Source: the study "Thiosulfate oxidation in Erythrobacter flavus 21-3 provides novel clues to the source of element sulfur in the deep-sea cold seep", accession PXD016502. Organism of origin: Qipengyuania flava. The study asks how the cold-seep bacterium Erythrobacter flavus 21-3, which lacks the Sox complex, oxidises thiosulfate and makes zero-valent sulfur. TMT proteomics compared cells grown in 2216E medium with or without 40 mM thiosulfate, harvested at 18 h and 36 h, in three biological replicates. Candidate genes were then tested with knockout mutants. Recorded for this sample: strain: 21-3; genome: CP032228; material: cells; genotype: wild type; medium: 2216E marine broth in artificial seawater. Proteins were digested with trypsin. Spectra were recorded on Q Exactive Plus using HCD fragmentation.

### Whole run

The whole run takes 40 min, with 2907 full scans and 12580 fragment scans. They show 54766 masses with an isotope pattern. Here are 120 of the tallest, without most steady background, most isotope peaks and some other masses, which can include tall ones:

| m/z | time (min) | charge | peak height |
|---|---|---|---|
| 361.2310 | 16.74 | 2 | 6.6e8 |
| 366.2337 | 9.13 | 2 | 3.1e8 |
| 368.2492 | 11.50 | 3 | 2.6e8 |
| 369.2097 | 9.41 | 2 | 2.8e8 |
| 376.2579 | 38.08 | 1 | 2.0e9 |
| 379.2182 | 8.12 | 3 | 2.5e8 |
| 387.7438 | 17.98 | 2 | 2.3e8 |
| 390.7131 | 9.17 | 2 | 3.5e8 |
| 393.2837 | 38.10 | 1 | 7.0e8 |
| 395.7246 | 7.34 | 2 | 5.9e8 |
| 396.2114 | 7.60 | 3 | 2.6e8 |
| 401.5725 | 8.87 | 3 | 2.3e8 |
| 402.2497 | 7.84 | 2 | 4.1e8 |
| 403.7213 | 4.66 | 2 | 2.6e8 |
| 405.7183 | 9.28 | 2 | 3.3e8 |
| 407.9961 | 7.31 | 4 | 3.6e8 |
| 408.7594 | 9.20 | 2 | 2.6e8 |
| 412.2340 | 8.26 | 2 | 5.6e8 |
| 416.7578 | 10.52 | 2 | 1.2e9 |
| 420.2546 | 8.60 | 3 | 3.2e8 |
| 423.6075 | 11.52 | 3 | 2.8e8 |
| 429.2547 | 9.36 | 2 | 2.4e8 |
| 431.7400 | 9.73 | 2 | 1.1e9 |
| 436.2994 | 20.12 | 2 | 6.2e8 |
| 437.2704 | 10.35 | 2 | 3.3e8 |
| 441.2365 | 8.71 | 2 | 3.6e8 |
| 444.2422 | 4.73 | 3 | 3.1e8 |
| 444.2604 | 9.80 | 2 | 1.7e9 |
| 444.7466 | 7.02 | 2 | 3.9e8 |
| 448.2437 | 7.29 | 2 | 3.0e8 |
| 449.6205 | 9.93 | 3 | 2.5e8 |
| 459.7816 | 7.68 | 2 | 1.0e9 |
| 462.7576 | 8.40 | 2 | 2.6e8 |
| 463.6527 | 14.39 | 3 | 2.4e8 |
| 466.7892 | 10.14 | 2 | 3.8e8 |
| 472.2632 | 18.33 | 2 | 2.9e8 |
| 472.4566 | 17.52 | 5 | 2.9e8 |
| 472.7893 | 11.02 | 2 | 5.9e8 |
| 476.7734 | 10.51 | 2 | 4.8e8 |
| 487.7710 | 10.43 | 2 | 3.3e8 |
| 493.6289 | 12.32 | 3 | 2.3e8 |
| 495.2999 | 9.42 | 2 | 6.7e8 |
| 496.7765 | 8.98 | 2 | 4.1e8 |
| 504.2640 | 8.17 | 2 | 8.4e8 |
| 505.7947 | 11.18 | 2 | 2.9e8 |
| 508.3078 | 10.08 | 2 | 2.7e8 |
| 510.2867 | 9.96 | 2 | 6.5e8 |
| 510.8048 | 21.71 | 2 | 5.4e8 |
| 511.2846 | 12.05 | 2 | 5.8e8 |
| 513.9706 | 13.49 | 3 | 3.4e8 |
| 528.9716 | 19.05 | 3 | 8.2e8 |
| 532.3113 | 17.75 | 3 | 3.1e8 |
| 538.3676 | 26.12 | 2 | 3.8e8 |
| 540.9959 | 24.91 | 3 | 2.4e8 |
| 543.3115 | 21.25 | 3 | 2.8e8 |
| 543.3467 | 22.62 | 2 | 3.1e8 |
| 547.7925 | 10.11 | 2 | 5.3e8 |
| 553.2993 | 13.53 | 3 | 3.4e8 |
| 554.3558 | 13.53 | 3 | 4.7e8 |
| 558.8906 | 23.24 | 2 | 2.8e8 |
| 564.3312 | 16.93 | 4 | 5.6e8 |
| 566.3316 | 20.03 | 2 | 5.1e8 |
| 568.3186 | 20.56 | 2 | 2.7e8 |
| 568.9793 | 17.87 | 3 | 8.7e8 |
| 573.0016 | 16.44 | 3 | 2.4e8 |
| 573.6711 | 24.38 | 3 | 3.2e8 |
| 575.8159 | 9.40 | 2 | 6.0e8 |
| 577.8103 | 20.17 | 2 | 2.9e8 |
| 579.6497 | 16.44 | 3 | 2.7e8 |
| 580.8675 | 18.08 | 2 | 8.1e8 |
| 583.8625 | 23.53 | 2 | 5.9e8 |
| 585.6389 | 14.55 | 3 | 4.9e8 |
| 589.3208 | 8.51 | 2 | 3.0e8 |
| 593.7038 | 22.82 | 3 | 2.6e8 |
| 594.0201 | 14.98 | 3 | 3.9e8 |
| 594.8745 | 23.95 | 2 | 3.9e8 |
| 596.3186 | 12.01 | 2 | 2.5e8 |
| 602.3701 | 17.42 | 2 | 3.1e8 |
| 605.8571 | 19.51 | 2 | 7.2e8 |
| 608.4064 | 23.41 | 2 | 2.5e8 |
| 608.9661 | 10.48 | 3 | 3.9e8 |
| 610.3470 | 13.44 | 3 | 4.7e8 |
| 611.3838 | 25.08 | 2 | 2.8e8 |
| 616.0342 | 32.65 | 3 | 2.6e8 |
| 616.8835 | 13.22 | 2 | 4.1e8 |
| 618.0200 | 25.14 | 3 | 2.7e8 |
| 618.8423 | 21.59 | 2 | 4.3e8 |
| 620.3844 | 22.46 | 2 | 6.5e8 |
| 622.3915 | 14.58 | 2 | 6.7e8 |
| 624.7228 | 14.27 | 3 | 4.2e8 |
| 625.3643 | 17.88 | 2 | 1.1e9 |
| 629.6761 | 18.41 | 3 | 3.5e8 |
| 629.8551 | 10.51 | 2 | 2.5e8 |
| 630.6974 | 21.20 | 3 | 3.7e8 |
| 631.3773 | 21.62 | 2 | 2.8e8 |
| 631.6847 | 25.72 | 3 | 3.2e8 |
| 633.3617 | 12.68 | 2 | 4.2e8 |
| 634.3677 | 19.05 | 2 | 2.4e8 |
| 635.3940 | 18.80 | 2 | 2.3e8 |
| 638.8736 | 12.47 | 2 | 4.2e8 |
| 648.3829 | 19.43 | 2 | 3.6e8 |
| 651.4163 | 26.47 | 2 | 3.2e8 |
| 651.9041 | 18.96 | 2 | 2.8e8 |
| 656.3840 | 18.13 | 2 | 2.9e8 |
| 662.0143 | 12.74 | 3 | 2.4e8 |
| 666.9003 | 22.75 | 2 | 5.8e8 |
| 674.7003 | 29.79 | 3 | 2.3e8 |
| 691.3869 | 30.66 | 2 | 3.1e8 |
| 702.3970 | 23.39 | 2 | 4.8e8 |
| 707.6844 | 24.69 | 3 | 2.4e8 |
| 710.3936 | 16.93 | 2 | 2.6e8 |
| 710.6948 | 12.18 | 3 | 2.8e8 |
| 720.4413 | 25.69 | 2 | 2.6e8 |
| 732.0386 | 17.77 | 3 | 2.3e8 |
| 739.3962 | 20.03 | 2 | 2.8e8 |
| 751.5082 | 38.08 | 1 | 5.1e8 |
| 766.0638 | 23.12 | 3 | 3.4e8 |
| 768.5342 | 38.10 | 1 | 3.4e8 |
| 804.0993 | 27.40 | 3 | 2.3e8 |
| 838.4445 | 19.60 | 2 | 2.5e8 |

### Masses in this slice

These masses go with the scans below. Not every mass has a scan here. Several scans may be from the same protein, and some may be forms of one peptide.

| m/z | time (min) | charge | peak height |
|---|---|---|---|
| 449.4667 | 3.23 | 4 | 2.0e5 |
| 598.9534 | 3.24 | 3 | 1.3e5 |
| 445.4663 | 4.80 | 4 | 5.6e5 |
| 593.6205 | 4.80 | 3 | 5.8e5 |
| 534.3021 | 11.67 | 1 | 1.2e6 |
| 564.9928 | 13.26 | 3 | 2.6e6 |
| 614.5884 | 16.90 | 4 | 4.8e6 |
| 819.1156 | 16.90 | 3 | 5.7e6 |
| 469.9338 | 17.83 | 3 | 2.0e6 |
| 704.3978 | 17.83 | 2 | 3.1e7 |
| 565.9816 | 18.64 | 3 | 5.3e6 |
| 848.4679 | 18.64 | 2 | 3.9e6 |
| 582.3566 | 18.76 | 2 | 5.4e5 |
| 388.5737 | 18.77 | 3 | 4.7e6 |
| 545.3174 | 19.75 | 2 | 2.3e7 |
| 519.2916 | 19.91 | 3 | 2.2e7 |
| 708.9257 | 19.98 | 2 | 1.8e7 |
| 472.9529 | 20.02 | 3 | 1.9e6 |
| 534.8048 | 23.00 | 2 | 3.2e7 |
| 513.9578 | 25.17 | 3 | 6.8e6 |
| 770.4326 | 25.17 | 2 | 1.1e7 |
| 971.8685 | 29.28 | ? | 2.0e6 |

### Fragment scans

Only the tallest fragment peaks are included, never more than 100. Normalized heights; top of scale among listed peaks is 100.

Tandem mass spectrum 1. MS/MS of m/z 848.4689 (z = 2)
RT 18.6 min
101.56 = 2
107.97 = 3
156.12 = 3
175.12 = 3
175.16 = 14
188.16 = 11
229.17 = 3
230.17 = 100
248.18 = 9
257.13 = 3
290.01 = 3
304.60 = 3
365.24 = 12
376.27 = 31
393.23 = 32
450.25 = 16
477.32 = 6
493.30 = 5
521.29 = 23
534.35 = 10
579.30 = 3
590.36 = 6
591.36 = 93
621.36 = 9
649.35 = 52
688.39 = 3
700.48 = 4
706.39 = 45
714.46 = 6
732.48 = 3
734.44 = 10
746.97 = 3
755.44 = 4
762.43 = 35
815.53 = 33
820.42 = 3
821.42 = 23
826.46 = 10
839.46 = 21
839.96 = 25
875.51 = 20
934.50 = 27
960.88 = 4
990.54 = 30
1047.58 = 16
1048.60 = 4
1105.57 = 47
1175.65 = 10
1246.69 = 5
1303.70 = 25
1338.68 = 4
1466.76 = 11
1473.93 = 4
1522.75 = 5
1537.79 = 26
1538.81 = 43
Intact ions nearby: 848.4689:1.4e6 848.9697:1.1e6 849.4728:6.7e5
Likeliest peptide: (+229.16)-YGAQIIDDGGTK(+229.16)
Certainty: 99%
Protein: Peptidase S41 (D0Y83_00555, A0A5P6N7N5, Qipengyuania flava)
Peak assignments: {"tag ion": 230.17, "int GAQ": 257.13, "a1": 365.24, "y1": 376.27, "b1": 393.23, "b2": 450.25, "y2": 477.32, "a3": 493.30, "b3": 521.29, "y3": 534.35, "y4": 591.36, "a4": 621.36, "b4": 649.35, "y5-H2O": 688.39, "y5": 706.39, "a5": 734.44, "b5": 762.43, "y6": 821.42, "precursor-H2O++": 839.46, "precursor-NH3++": 839.96, "b6": 875.51, "y7": 934.50, "b7": 990.54, "y8": 1047.58, "b8": 1105.57, "y9": 1175.65, "y10": 1246.69, "y11": 1303.70}

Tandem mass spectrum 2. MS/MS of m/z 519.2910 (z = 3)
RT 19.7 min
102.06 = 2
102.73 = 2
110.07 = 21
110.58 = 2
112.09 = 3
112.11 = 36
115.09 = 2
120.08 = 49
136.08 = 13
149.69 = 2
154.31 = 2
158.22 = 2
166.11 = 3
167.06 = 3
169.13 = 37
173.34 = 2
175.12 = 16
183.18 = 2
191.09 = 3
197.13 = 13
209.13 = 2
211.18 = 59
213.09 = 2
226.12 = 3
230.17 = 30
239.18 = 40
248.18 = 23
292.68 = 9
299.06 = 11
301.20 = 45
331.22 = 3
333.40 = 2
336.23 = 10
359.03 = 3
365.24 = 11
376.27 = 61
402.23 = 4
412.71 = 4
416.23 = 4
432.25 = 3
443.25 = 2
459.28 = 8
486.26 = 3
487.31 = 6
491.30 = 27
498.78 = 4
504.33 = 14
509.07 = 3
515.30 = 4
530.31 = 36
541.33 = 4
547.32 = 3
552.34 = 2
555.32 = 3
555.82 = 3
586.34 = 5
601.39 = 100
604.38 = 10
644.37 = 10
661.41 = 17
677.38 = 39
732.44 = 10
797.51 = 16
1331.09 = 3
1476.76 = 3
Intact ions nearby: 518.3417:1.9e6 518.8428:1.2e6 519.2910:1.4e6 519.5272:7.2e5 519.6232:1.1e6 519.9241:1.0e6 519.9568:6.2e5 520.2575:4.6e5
Likeliest peptide: (+229.16)-AASAFM(+15.99)AGLDK(+229.16)
Certainty: 99%
Protein: Phenylalanine-4-hydroxylase (D0Y83_04100, A0A5P6N931, Qipengyuania flava)
Peak assignments: {"imm. F": 120.08, "tag ion": 230.17, "y1": 376.27, "b3": 459.28, "y2": 491.30, "b4": 530.31, "y3": 604.38, "y4-NH3": 644.37, "y4": 661.41, "b5": 677.38, "y5": 732.44}

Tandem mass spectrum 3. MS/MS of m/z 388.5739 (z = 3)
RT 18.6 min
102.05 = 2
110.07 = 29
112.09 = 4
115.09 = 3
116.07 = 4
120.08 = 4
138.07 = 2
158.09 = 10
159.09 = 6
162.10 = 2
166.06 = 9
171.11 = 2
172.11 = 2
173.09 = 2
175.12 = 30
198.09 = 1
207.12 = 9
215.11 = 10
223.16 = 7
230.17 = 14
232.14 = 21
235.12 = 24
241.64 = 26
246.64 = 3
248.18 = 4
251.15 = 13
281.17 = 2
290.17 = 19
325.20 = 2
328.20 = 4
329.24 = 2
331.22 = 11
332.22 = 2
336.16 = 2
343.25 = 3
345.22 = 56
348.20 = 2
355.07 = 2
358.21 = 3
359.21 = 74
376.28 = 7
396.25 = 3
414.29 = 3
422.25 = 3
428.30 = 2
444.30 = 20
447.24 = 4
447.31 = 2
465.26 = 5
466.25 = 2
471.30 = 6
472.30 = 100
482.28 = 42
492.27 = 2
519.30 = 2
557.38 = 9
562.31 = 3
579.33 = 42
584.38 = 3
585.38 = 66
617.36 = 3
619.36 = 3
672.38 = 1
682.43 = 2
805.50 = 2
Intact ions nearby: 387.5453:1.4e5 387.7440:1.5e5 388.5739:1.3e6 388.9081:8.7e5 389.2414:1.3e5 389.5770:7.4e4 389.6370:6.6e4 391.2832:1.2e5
Likeliest peptide: (+229.16)-ELLPHLGR
Certainty: 99%
Protein: DUF934 domain-containing protein (D0Y83_14095, A0A3T1CKG6, Qipengyuania flava)
Peak assignments: {"imm. E": 102.05, "imm. H": 110.07, "imm. R-NH3": 112.09, "y1-NH3": 158.09, "int LG": 171.11, "y1": 175.12, "int PH-CO": 207.12, "y2-NH3": 215.11, "int HL-CO": 223.16, "tag ion": 230.17, "y2": 232.14, "int PH": 235.12, "y4++": 241.64, "int HL": 251.15, "y5++": 290.17, "y3-NH3": 328.20, "a1": 331.22, "y3": 345.22, "int LPH": 348.20, "b1": 359.21, "a2": 444.30, "y4-NH3": 465.26, "b2": 472.30, "y4": 482.28, "a3": 557.38, "y5-NH3": 562.31, "y5": 579.33, "b3": 585.38, "b4": 682.43, "y7": 805.50}

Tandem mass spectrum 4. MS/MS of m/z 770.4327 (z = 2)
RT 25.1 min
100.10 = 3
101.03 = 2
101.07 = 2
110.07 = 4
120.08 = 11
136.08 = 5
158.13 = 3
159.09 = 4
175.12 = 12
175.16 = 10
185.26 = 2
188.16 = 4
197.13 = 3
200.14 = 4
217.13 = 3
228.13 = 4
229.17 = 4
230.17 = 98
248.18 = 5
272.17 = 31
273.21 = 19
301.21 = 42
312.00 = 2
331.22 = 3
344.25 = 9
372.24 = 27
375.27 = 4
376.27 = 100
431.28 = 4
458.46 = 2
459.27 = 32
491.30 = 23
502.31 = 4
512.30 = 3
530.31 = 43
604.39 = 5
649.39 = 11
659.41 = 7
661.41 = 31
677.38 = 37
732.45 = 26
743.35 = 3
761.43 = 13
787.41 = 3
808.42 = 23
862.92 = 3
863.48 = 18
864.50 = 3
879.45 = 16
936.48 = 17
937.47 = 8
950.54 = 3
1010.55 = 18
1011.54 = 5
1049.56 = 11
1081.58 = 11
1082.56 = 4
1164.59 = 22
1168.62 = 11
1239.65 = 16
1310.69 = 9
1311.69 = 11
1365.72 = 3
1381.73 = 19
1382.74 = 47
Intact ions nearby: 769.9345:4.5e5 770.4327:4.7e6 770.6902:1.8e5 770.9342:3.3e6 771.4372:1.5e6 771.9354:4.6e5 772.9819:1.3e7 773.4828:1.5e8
Relative to scan 2, this peptide measures about 16.00 Da lighter. The peaks in common include scan 2's b3, b4, b5, y1, y2, y3, y4 and y5.
Likeliest peptide: (+229.16)-AASAFMAGLDK(+229.16)
Certainty: 99%
Protein: Phenylalanine-4-hydroxylase (D0Y83_04100, A0A5P6N931, Qipengyuania flava)
Peak assignments: {"imm. F": 120.08, "tag ion": 230.17, "a1": 273.21, "b1": 301.21, "a2": 344.25, "b2": 372.24, "y1": 376.27, "a3": 431.28, "b3": 459.27, "y2": 491.30, "a4": 502.31, "b4-H2O": 512.30, "b4": 530.31, "y3": 604.39, "a5": 649.39, "y4": 661.41, "b5": 677.38, "y5": 732.45, "precursor-H2O++": 761.43, "b6": 808.42, "y6": 863.48, "b7": 879.45, "b8": 936.48, "y7": 1010.55, "b9": 1049.56, "y8": 1081.58, "b10": 1164.59, "y9": 1168.62, "y10": 1239.65}

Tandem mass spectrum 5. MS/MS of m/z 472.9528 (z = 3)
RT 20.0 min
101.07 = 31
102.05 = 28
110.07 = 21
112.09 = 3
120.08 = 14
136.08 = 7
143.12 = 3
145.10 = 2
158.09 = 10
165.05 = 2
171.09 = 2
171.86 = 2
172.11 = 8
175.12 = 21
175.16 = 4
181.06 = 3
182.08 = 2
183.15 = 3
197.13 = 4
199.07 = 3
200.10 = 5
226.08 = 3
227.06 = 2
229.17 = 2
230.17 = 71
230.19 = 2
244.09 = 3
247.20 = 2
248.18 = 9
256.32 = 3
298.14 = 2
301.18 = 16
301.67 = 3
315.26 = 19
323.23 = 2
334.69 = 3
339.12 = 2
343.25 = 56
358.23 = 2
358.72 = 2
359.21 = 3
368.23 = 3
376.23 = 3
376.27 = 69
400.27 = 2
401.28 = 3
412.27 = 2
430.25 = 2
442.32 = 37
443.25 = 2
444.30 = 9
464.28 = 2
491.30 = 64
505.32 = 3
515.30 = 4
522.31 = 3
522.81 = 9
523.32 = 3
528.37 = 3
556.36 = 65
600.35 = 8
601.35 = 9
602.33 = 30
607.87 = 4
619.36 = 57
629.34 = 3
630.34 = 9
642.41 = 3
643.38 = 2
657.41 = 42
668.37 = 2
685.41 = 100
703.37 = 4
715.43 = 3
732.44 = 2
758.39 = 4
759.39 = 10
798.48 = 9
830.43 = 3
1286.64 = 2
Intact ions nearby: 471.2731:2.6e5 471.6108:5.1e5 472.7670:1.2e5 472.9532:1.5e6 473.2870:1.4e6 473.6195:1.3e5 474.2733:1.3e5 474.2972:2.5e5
Likeliest peptide: (+229.16)-IVNELQDK(+229.16)
Certainty: 99%
Protein: Holliday junction branch migration complex subunit RuvA (ruvA, A0A5P6NFB6, Qipengyuania flava)
Peak assignments: {"imm. Q": 101.07, "imm. E": 102.05, "int NE-H2O": 226.08, "tag ion": 230.17, "int NE": 244.09, "y3-H2O++": 301.18, "y3-NH3++": 301.67, "a1": 315.26, "b1": 343.25, "y1": 376.27, "b2": 442.32, "y2": 491.30, "a3": 528.37, "b3": 556.36, "y3-H2O": 601.35, "y3-NH3": 602.33, "y3": 619.36, "a4": 657.41, "b4-NH3": 668.37, "b4": 685.41, "y4": 732.44, "b5": 798.48}

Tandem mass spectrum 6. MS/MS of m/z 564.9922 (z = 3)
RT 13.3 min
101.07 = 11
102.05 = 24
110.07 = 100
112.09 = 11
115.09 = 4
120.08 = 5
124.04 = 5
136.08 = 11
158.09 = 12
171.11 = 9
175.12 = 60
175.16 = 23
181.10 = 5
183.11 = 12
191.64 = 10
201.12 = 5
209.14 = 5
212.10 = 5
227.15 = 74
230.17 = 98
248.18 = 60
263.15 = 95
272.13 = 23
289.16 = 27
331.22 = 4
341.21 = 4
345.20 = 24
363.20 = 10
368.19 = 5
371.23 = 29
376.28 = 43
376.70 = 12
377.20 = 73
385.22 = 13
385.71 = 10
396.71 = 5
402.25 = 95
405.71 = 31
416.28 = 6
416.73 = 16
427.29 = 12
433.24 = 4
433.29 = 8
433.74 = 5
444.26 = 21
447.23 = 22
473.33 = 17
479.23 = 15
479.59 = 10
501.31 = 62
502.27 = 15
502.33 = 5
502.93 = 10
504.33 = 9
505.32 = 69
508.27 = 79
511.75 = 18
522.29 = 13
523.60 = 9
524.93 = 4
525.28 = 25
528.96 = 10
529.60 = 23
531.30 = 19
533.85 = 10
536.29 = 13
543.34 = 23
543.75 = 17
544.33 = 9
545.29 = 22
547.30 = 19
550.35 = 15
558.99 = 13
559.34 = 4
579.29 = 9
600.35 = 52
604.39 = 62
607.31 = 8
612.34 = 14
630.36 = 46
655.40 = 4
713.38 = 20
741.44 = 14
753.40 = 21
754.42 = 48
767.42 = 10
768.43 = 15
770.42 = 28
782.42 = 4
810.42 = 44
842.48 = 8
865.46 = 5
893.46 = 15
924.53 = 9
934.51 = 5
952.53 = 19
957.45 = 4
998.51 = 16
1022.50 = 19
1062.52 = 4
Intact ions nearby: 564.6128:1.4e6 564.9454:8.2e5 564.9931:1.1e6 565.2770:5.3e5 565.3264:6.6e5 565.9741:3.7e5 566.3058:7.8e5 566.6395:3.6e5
Likeliest peptide: (+229.16)-DVVGPGPTHVEK(+229.16)
Certainty: 99%
Protein: DUF937 domain-containing protein (D0Y83_05565, A0A5P6N9V8, Qipengyuania flava)
Peak assignments: {"imm. E": 102.05, "imm. H": 110.07, "int GPG": 212.10, "tag ion": 230.17, "b1": 345.20, "y4++": 371.23, "y1": 376.28, "b2": 444.26, "y2": 505.32, "b9-H2O++": 536.29, "b9++": 545.29, "precursor-H2O+++": 558.99, "b4": 600.35, "y3": 604.39, "y4": 741.44, "b6": 754.42, "y5": 842.48, "a8": 924.53, "b8-H2O": 934.51, "b8": 952.53}

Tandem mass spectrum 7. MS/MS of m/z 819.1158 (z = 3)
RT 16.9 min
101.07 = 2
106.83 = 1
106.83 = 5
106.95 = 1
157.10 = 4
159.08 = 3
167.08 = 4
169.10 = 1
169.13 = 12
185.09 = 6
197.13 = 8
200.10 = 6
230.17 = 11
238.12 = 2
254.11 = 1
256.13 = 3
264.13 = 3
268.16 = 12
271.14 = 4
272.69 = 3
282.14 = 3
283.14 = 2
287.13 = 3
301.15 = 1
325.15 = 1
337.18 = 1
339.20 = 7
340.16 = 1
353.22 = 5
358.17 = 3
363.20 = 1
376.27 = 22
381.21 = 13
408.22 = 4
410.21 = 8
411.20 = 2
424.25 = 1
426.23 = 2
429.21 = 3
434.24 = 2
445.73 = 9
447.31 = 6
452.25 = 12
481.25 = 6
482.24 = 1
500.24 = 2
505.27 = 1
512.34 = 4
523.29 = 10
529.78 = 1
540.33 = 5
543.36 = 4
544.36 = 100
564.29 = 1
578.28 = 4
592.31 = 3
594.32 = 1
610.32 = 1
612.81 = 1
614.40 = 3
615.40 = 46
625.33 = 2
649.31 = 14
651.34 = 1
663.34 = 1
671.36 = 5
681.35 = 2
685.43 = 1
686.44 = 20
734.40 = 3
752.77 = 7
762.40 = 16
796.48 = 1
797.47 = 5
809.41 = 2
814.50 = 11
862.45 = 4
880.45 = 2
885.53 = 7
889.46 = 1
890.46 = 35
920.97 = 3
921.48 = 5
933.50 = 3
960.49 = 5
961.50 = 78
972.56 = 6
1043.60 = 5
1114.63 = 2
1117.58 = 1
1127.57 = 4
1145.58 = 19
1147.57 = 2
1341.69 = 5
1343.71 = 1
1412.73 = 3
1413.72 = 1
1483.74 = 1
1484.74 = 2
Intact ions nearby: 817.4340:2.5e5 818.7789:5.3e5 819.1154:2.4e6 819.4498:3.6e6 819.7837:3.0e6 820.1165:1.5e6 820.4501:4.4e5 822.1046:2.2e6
Likeliest peptide: (+229.16)-SC(+57.02)TAIGAAPSPVAASAQAAPAK(+229.16)
Certainty: 99%
Protein: Peptidase S41 (D0Y83_00555, A0A5P6N7N5, Qipengyuania flava)
Peak assignments: {"imm. Q": 101.07, "int PS-CO": 157.10, "int AS": 159.08, "int PS-H2O": 167.08, "int AP": 169.10, "int PV-CO": 169.13, "int PS": 185.09, "int PV": 197.13, "int AQ": 200.10, "tag ion": 230.17, "int APS-H2O": 238.12, "int APS": 256.13, "int PSP-H2O": 264.13, "int PVA": 268.16, "int AQA": 271.14, "y3++": 272.69, "int PSP": 282.14, "int SAQ": 287.13, "int AASA": 301.15, "int PVAA": 339.20, "int ASAQ": 358.17, "y1": 376.27, "int PSPV": 381.21, "int PVAAS": 426.23, "y2": 447.31, "int PSPVA": 452.25, "int PSPVAA": 523.29, "y3": 544.36, "b3": 578.28, "y4": 615.40, "b4": 649.31, "y5": 686.44, "b5": 762.40, "y6-NH3": 797.47, "y6": 814.50, "y7": 885.53, "b7": 890.46, "a8": 933.50, "b8": 961.50, "y8": 972.56, "y9": 1043.60, "y10": 1114.63, "a10": 1117.58, "b10-H2O": 1127.57, "b10": 1145.58, "b12": 1341.69, "b13": 1412.73}

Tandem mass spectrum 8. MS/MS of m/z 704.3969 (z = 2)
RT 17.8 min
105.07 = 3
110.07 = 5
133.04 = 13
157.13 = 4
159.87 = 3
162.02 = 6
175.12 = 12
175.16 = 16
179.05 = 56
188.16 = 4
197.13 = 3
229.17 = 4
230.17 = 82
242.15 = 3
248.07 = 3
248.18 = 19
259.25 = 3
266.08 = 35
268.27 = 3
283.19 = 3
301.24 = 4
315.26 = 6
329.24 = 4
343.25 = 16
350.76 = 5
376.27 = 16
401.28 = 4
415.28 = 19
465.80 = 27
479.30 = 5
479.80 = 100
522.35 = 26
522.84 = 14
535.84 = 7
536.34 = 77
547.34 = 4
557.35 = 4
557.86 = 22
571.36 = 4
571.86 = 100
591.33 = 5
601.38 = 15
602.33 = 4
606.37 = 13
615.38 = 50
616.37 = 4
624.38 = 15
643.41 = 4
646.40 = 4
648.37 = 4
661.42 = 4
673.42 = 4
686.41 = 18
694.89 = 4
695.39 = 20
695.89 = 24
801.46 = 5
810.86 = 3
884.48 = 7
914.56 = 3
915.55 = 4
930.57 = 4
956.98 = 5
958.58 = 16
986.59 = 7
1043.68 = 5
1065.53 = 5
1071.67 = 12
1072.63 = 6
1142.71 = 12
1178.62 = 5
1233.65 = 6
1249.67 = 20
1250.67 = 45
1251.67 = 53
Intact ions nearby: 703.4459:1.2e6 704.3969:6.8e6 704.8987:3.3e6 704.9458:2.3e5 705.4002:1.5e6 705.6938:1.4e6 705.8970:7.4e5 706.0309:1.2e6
Likeliest peptide: (+229.16)-IK(+229.16)EELASC(+57.02)
Certainty: 90%
Protein: DUF465 domain-containing protein (D0Y83_06355, A0A222EW76, Qipengyuania flava)
Peak assignments: {"imm. C(cam)": 133.04, "y1": 179.05, "tag ion": 230.17, "y2-H2O": 248.07, "y2": 266.08, "a1": 315.26, "b1": 343.25, "b4++": 479.80, "b5++": 536.34, "b6++": 571.86, "b7-H2O++": 606.37, "b7++": 615.38, "precursor-H2O++": 695.39, "precursor-NH3++": 695.89, "b4": 958.58, "a5": 1043.68, "y7": 1065.53, "b5": 1071.67, "b6": 1142.71}

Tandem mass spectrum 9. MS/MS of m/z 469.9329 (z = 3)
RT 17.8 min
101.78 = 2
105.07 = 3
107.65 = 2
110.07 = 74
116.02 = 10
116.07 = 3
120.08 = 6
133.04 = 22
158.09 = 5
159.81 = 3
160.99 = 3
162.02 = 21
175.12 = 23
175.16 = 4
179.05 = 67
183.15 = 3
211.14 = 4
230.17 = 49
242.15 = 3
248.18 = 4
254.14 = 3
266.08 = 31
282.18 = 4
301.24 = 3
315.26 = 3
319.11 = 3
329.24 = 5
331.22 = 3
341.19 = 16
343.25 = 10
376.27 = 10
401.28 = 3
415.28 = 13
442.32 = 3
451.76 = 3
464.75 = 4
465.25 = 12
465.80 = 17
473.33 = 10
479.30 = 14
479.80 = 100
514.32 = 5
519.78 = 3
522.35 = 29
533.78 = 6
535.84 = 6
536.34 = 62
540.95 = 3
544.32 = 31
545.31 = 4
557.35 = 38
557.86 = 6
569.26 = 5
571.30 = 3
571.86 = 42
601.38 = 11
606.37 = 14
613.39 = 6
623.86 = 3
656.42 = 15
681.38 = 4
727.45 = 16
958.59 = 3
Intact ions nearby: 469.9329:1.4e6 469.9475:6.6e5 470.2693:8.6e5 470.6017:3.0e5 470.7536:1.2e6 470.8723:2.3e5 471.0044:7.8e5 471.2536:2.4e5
The same neutral mass as scan 8, at another charge and at about the same time. Recurring here: scan 8's b1, b4, b4++, b5++, b6++, y1 and y2.
Likeliest peptide: (+229.16)-IK(+229.16)EELASC(+57.02)
Certainty: 98%
Protein: DUF465 domain-containing protein (D0Y83_06355, A0A222EW76, Qipengyuania flava)
Peak assignments: {"imm. C(cam)": 133.04, "y1": 179.05, "tag ion": 230.17, "y2": 266.08, "a1": 315.26, "y3-H2O": 319.11, "b1": 343.25, "b3++": 415.28, "b4++": 479.80, "b5++": 536.34, "b6++": 571.86, "b7-H2O++": 606.37, "b4": 958.59}

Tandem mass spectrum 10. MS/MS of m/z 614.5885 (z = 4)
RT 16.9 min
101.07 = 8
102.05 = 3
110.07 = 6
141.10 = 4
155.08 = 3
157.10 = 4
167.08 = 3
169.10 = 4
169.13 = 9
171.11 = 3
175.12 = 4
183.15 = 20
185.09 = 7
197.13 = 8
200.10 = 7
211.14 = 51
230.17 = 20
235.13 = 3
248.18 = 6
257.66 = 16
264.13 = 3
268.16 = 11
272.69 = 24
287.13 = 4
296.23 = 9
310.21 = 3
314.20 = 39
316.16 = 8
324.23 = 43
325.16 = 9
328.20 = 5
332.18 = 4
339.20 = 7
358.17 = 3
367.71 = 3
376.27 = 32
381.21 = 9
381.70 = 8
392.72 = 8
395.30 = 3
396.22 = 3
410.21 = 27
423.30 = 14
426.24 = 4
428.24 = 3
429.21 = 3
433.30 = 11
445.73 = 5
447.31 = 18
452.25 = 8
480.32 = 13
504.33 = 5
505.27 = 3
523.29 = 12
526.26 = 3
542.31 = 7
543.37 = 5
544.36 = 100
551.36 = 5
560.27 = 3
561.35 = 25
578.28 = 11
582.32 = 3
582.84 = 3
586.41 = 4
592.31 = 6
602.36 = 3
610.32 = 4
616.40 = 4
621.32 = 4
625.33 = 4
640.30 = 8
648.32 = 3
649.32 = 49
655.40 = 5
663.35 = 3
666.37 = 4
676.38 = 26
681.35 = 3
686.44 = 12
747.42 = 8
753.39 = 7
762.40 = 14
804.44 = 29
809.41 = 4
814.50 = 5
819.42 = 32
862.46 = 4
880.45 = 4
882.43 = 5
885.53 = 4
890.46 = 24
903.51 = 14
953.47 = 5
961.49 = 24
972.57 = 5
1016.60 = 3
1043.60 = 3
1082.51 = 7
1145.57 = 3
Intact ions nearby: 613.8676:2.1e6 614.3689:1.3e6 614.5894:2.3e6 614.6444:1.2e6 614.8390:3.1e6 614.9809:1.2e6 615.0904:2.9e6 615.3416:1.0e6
Same neutral mass as scan 7, at another charge and at about the same time. The peaks in common include that scan's y2, y3, y3++, y5, y6, y7, y8 and y9.
Likeliest peptide: (+229.16)-SC(+57.02)TAIGAAPSPVAASAQAAPAK(+229.16)
Certainty: 99%
Protein: Peptidase S41 (D0Y83_00555, A0A5P6N7N5, Qipengyuania flava)
Peak assignments: {"imm. Q": 101.07, "int GAA": 200.10, "tag ion": 230.17, "int PVA": 268.16, "y3++": 272.69, "int SAQ": 287.13, "int PVAA": 339.20, "int ASAQ": 358.17, "y1": 376.27, "int PSPV": 381.21, "int PVAAS": 426.24, "y2": 447.31, "int PSPVA": 452.25, "int PSPVAA": 523.29, "y3": 544.36, "b3-H2O": 560.27, "b3": 578.28, "a4": 621.32, "b4": 649.32, "y5": 686.44, "b5": 762.40, "y6": 814.50, "b6": 819.42, "a7": 862.46, "y7": 885.53, "b7": 890.46, "b8": 961.49, "y8": 972.57, "y9": 1043.60, "b10": 1145.57}

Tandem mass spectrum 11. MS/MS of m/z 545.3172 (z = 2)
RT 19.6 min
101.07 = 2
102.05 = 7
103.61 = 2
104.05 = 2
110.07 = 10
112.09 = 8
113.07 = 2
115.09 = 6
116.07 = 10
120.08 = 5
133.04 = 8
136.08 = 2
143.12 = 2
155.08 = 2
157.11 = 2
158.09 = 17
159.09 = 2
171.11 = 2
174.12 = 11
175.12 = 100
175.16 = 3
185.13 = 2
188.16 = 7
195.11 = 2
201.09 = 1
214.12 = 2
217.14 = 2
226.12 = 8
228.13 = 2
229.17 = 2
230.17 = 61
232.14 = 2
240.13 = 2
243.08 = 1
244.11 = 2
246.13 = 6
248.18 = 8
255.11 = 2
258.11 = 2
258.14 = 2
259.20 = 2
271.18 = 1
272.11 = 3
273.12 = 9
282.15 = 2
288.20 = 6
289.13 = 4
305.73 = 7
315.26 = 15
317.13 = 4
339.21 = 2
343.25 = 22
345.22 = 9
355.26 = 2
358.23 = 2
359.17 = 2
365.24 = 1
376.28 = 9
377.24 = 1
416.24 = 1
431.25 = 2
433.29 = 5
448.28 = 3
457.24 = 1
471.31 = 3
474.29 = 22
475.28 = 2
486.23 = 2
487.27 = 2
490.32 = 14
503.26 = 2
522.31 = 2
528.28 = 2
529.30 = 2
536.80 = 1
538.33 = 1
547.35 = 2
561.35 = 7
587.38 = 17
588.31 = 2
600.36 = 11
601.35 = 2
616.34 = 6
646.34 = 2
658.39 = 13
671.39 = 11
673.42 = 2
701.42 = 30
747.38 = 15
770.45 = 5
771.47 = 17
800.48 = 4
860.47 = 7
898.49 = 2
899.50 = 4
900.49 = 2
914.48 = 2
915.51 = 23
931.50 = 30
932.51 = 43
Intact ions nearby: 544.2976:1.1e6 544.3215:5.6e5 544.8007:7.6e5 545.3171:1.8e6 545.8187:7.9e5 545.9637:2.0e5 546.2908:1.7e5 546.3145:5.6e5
Likeliest peptide: (+229.16)-IMLNVDR
Certainty: 99%
Protein: Phenylalanine-4-hydroxylase (D0Y83_04100, A0A5P6N931, Qipengyuania flava)
Peak assignments: {"imm. M": 104.05, "imm. R-NH3": 112.09, "y1-H2O": 157.11, "y1-NH3": 158.09, "y1": 175.12, "tag ion": 230.17, "y2-NH3": 273.12, "a1": 315.26, "b1": 343.25, "int MLN": 359.17, "b2": 474.29, "y4-NH3": 486.23, "y4": 503.26, "precursor-NH3++": 536.80, "b3": 587.38, "y5": 616.34, "b4": 701.42, "y6": 747.38, "b5": 800.48, "b6-NH3": 898.49, "b6": 915.51}

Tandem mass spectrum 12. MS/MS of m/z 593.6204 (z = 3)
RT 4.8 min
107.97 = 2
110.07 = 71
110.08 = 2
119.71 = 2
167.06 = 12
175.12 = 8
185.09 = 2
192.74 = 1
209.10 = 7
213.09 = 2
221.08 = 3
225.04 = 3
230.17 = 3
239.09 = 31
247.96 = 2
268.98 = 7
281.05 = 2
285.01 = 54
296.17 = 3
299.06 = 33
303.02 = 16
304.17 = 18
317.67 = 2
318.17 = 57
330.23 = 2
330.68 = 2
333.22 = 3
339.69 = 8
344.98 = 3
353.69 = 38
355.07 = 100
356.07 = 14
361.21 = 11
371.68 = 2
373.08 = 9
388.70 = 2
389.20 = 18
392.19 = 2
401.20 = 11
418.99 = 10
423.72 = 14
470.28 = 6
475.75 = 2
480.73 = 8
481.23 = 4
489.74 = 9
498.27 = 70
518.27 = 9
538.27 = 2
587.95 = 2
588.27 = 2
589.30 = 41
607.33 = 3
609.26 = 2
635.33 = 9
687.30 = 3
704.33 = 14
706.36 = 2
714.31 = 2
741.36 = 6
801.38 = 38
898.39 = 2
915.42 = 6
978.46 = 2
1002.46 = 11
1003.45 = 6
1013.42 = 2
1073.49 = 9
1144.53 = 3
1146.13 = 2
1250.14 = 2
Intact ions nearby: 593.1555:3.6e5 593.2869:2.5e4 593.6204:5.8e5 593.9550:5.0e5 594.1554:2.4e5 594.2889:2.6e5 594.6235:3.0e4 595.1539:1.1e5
Likeliest peptide: (+229.16)-MHHAASNPDAGSQAR
Certainty: 99%
Protein: Helicase C-terminal domain-containing protein (EKJ_03460, A0A3T1CEV1, Qipengyuania flava)
Peak assignments: {"imm. H": 110.07, "y1": 175.12, "int PD-CO": 185.09, "int HA": 209.10, "int PD": 213.09, "tag ion": 230.17, "b3++": 318.17, "a1": 333.22, "b4++": 353.69, "b1": 361.21, "b5++": 389.20, "y8-H2O++": 392.19, "y8++": 401.20, "b6-H2O++": 423.72, "a2": 470.28, "b7-H2O++": 480.73, "b7-NH3++": 481.23, "b7++": 489.74, "b2": 498.27, "y5": 518.27, "b8++": 538.27, "precursor-NH3+++": 587.95, "y6": 589.30, "a3": 607.33, "b3": 635.33, "y7-NH3": 687.30, "y7": 704.33, "b4": 706.36, "y8": 801.38, "y9": 915.42, "y10": 1002.46, "y11": 1073.49, "y12": 1144.53}

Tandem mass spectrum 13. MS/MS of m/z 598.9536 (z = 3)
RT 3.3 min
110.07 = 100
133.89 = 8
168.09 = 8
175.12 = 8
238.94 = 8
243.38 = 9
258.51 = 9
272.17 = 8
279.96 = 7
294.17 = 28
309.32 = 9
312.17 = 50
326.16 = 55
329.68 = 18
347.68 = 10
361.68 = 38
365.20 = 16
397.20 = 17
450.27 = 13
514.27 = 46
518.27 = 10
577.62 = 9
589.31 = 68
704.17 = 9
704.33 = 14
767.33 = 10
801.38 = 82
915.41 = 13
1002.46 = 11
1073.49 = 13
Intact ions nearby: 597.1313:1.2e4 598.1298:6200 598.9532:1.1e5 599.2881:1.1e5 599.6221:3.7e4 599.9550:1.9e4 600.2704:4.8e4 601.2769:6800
Against scan 12, the neutral mass is about 16.00 Da heavier. Recurring here: scan 12's y1, y5, y6, y7, y8, y10 and y11. Moved by the same mass, divided by the ion's charge: that scan's b2 to 514.27, b3++ to 326.16, b4++ to 361.68, b5++ to 397.20.
Likeliest peptide: (+229.16)-M(+15.99)HHAASNPDAGSQAR
Certainty: 99%
Protein: Helicase C-terminal domain-containing protein (EKJ_03460, A0A3T1CEV1, Qipengyuania flava)
Peak assignments: {"imm. H": 110.07, "y1": 175.12, "b3++": 326.16, "b4++": 361.68, "b5++": 397.20, "b2-CH4SO": 450.27, "b2": 514.27, "y5": 518.27, "precursor-CH4SO+++": 577.62, "y6": 589.31, "y7": 704.33, "y8": 801.38, "y10": 1002.46, "y11": 1073.49}

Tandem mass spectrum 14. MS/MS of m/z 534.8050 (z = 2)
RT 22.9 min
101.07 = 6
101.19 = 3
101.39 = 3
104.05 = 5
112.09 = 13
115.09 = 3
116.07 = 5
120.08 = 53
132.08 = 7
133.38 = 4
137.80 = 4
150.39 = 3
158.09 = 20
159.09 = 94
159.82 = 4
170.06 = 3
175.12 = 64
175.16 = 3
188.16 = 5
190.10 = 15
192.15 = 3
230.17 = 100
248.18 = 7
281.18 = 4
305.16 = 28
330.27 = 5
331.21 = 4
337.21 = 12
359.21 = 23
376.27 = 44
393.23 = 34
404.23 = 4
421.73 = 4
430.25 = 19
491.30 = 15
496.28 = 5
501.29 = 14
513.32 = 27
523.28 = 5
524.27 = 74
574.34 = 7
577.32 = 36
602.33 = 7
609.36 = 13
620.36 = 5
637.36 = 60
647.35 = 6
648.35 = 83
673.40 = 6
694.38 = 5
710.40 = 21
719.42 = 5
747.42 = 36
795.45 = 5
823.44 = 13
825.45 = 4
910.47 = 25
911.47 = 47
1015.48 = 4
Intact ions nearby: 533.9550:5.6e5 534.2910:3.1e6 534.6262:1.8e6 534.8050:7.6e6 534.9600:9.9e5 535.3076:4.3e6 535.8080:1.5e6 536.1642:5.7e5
Likeliest peptide: (+229.16)-EAFAVFR
Certainty: 99%
Protein: Peptidase S41 (D0Y83_00555, A0A5P6N7N5, Qipengyuania flava)
Peak assignments: {"imm. R-NH3": 112.09, "imm. F": 120.08, "y1-NH3": 158.09, "y1": 175.12, "tag ion": 230.17, "y2-NH3": 305.16, "a1": 331.21, "b1": 359.21, "y3-NH3": 404.23, "b2": 430.25, "b3": 577.32, "a4": 620.36, "b4": 648.35, "y6": 710.40, "a5": 719.42, "b5": 747.42}

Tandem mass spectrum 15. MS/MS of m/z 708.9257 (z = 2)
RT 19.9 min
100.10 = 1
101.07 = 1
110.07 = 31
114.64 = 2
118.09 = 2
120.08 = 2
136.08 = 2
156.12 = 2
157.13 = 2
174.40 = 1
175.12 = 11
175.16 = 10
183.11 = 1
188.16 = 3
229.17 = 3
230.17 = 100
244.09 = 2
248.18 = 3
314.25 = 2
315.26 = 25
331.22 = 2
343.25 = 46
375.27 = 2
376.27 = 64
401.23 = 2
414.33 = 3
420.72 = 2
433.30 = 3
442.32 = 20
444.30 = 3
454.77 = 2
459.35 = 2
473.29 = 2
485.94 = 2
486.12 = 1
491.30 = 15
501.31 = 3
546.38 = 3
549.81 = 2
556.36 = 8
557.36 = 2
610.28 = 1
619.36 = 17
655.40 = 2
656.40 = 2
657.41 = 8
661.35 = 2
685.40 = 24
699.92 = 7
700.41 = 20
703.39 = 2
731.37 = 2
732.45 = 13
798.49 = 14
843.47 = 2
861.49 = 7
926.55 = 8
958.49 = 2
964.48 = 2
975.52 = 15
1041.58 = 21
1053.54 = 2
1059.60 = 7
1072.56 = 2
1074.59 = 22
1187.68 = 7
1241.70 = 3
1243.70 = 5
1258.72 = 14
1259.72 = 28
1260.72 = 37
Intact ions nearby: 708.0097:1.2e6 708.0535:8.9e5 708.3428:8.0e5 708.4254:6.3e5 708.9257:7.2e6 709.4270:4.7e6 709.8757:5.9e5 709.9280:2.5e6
The same neutral mass as scan 5, at another charge and at about the same time. The peaks in common include scan 5's b2, b3, b4, b5, y1, y2, y3 and y4.
Likeliest peptide: (+229.16)-IVNELQDK(+229.16)
Certainty: 99%
Protein: Holliday junction branch migration complex subunit RuvA (ruvA, A0A5P6NFB6, Qipengyuania flava)
Peak assignments: {"imm. Q": 101.07, "tag ion": 230.17, "int NE": 244.09, "a1": 315.26, "b1": 343.25, "y1": 376.27, "a2": 414.33, "b2": 442.32, "y2-H2O": 473.29, "y2": 491.30, "b3": 556.36, "y3": 619.36, "a4": 657.41, "b4": 685.40, "precursor-H2O++": 699.92, "precursor-NH3++": 700.41, "y4": 732.45, "b5": 798.49, "y5-H2O": 843.47, "y5": 861.49, "b6": 926.55, "y6-NH3": 958.49, "y6": 975.52, "b7": 1041.58, "y7": 1074.59}

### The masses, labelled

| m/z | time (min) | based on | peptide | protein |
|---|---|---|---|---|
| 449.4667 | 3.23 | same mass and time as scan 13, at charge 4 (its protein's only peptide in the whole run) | (+229.16)-M(+15.99)HHAASNPDAGSQAR | Helicase C-terminal domain-containing protein (A0A3T1CEV1) (rests on one peptide) |
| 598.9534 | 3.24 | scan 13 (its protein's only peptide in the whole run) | (+229.16)-M(+15.99)HHAASNPDAGSQAR | Helicase C-terminal domain-containing protein (A0A3T1CEV1) (rests on one peptide) |
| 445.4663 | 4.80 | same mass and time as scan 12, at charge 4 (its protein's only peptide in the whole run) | (+229.16)-MHHAASNPDAGSQAR | Helicase C-terminal domain-containing protein (A0A3T1CEV1) (rests on one peptide) |
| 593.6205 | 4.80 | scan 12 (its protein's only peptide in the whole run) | (+229.16)-MHHAASNPDAGSQAR | Helicase C-terminal domain-containing protein (A0A3T1CEV1) (rests on one peptide) |
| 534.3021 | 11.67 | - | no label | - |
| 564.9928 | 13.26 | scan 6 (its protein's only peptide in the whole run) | (+229.16)-DVVGPGPTHVEK(+229.16) | DUF937 domain-containing protein (A0A5P6N9V8) (rests on one peptide) |
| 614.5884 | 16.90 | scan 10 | (+229.16)-SC(+57.02)TAIGAAPSPVAASAQAAPAK(+229.16) | Peptidase S41 (A0A5P6N7N5) |
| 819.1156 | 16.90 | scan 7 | (+229.16)-SC(+57.02)TAIGAAPSPVAASAQAAPAK(+229.16) | Peptidase S41 (A0A5P6N7N5) |
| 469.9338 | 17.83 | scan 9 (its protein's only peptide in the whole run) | (+229.16)-IK(+229.16)EELASC(+57.02) | DUF465 domain-containing protein (A0A222EW76) (rests on one peptide) |
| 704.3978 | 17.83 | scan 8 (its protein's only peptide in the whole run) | (+229.16)-IK(+229.16)EELASC(+57.02) | DUF465 domain-containing protein (A0A222EW76) (rests on one peptide) |
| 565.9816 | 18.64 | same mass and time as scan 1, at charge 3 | (+229.16)-YGAQIIDDGGTK(+229.16) | Peptidase S41 (A0A5P6N7N5) |
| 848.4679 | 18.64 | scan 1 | (+229.16)-YGAQIIDDGGTK(+229.16) | Peptidase S41 (A0A5P6N7N5) |
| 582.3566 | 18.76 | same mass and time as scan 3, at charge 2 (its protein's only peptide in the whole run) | (+229.16)-ELLPHLGR | DUF934 domain-containing protein (A0A3T1CKG6) (rests on one peptide) |
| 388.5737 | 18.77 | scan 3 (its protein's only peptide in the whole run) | (+229.16)-ELLPHLGR | DUF934 domain-containing protein (A0A3T1CKG6) (rests on one peptide) |
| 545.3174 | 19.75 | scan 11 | (+229.16)-IMLNVDR | Phenylalanine-4-hydroxylase (A0A5P6N931) |
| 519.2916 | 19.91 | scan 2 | (+229.16)-AASAFM(+15.99)AGLDK(+229.16) | Phenylalanine-4-hydroxylase (A0A5P6N931) |
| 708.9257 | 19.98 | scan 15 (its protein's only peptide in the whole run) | (+229.16)-IVNELQDK(+229.16) | ruvA (rests on one peptide) |
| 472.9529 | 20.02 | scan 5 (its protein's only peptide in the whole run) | (+229.16)-IVNELQDK(+229.16) | ruvA (rests on one peptide) |
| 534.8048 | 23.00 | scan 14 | (+229.16)-EAFAVFR | Peptidase S41 (A0A5P6N7N5) |
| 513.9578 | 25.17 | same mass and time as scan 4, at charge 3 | (+229.16)-AASAFMAGLDK(+229.16) | Phenylalanine-4-hydroxylase (A0A5P6N931) |
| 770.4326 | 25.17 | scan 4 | (+229.16)-AASAFMAGLDK(+229.16) | Phenylalanine-4-hydroxylase (A0A5P6N931) |
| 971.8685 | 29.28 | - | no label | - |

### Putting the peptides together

- Scans 1, 7, 10 and 14: 3 peptides of Peptidase S41 (D0Y83_00555, A0A5P6N7N5, Qipengyuania flava). These scans cover residues 221-232, 252-258 and 436-457 of its 477 residues.
- Scans 2, 4 and 11: 2 peptides of Phenylalanine-4-hydroxylase (D0Y83_04100, A0A5P6N931, Qipengyuania flava). These scans cover residues 72-82 and 233-239 of its 317 residues.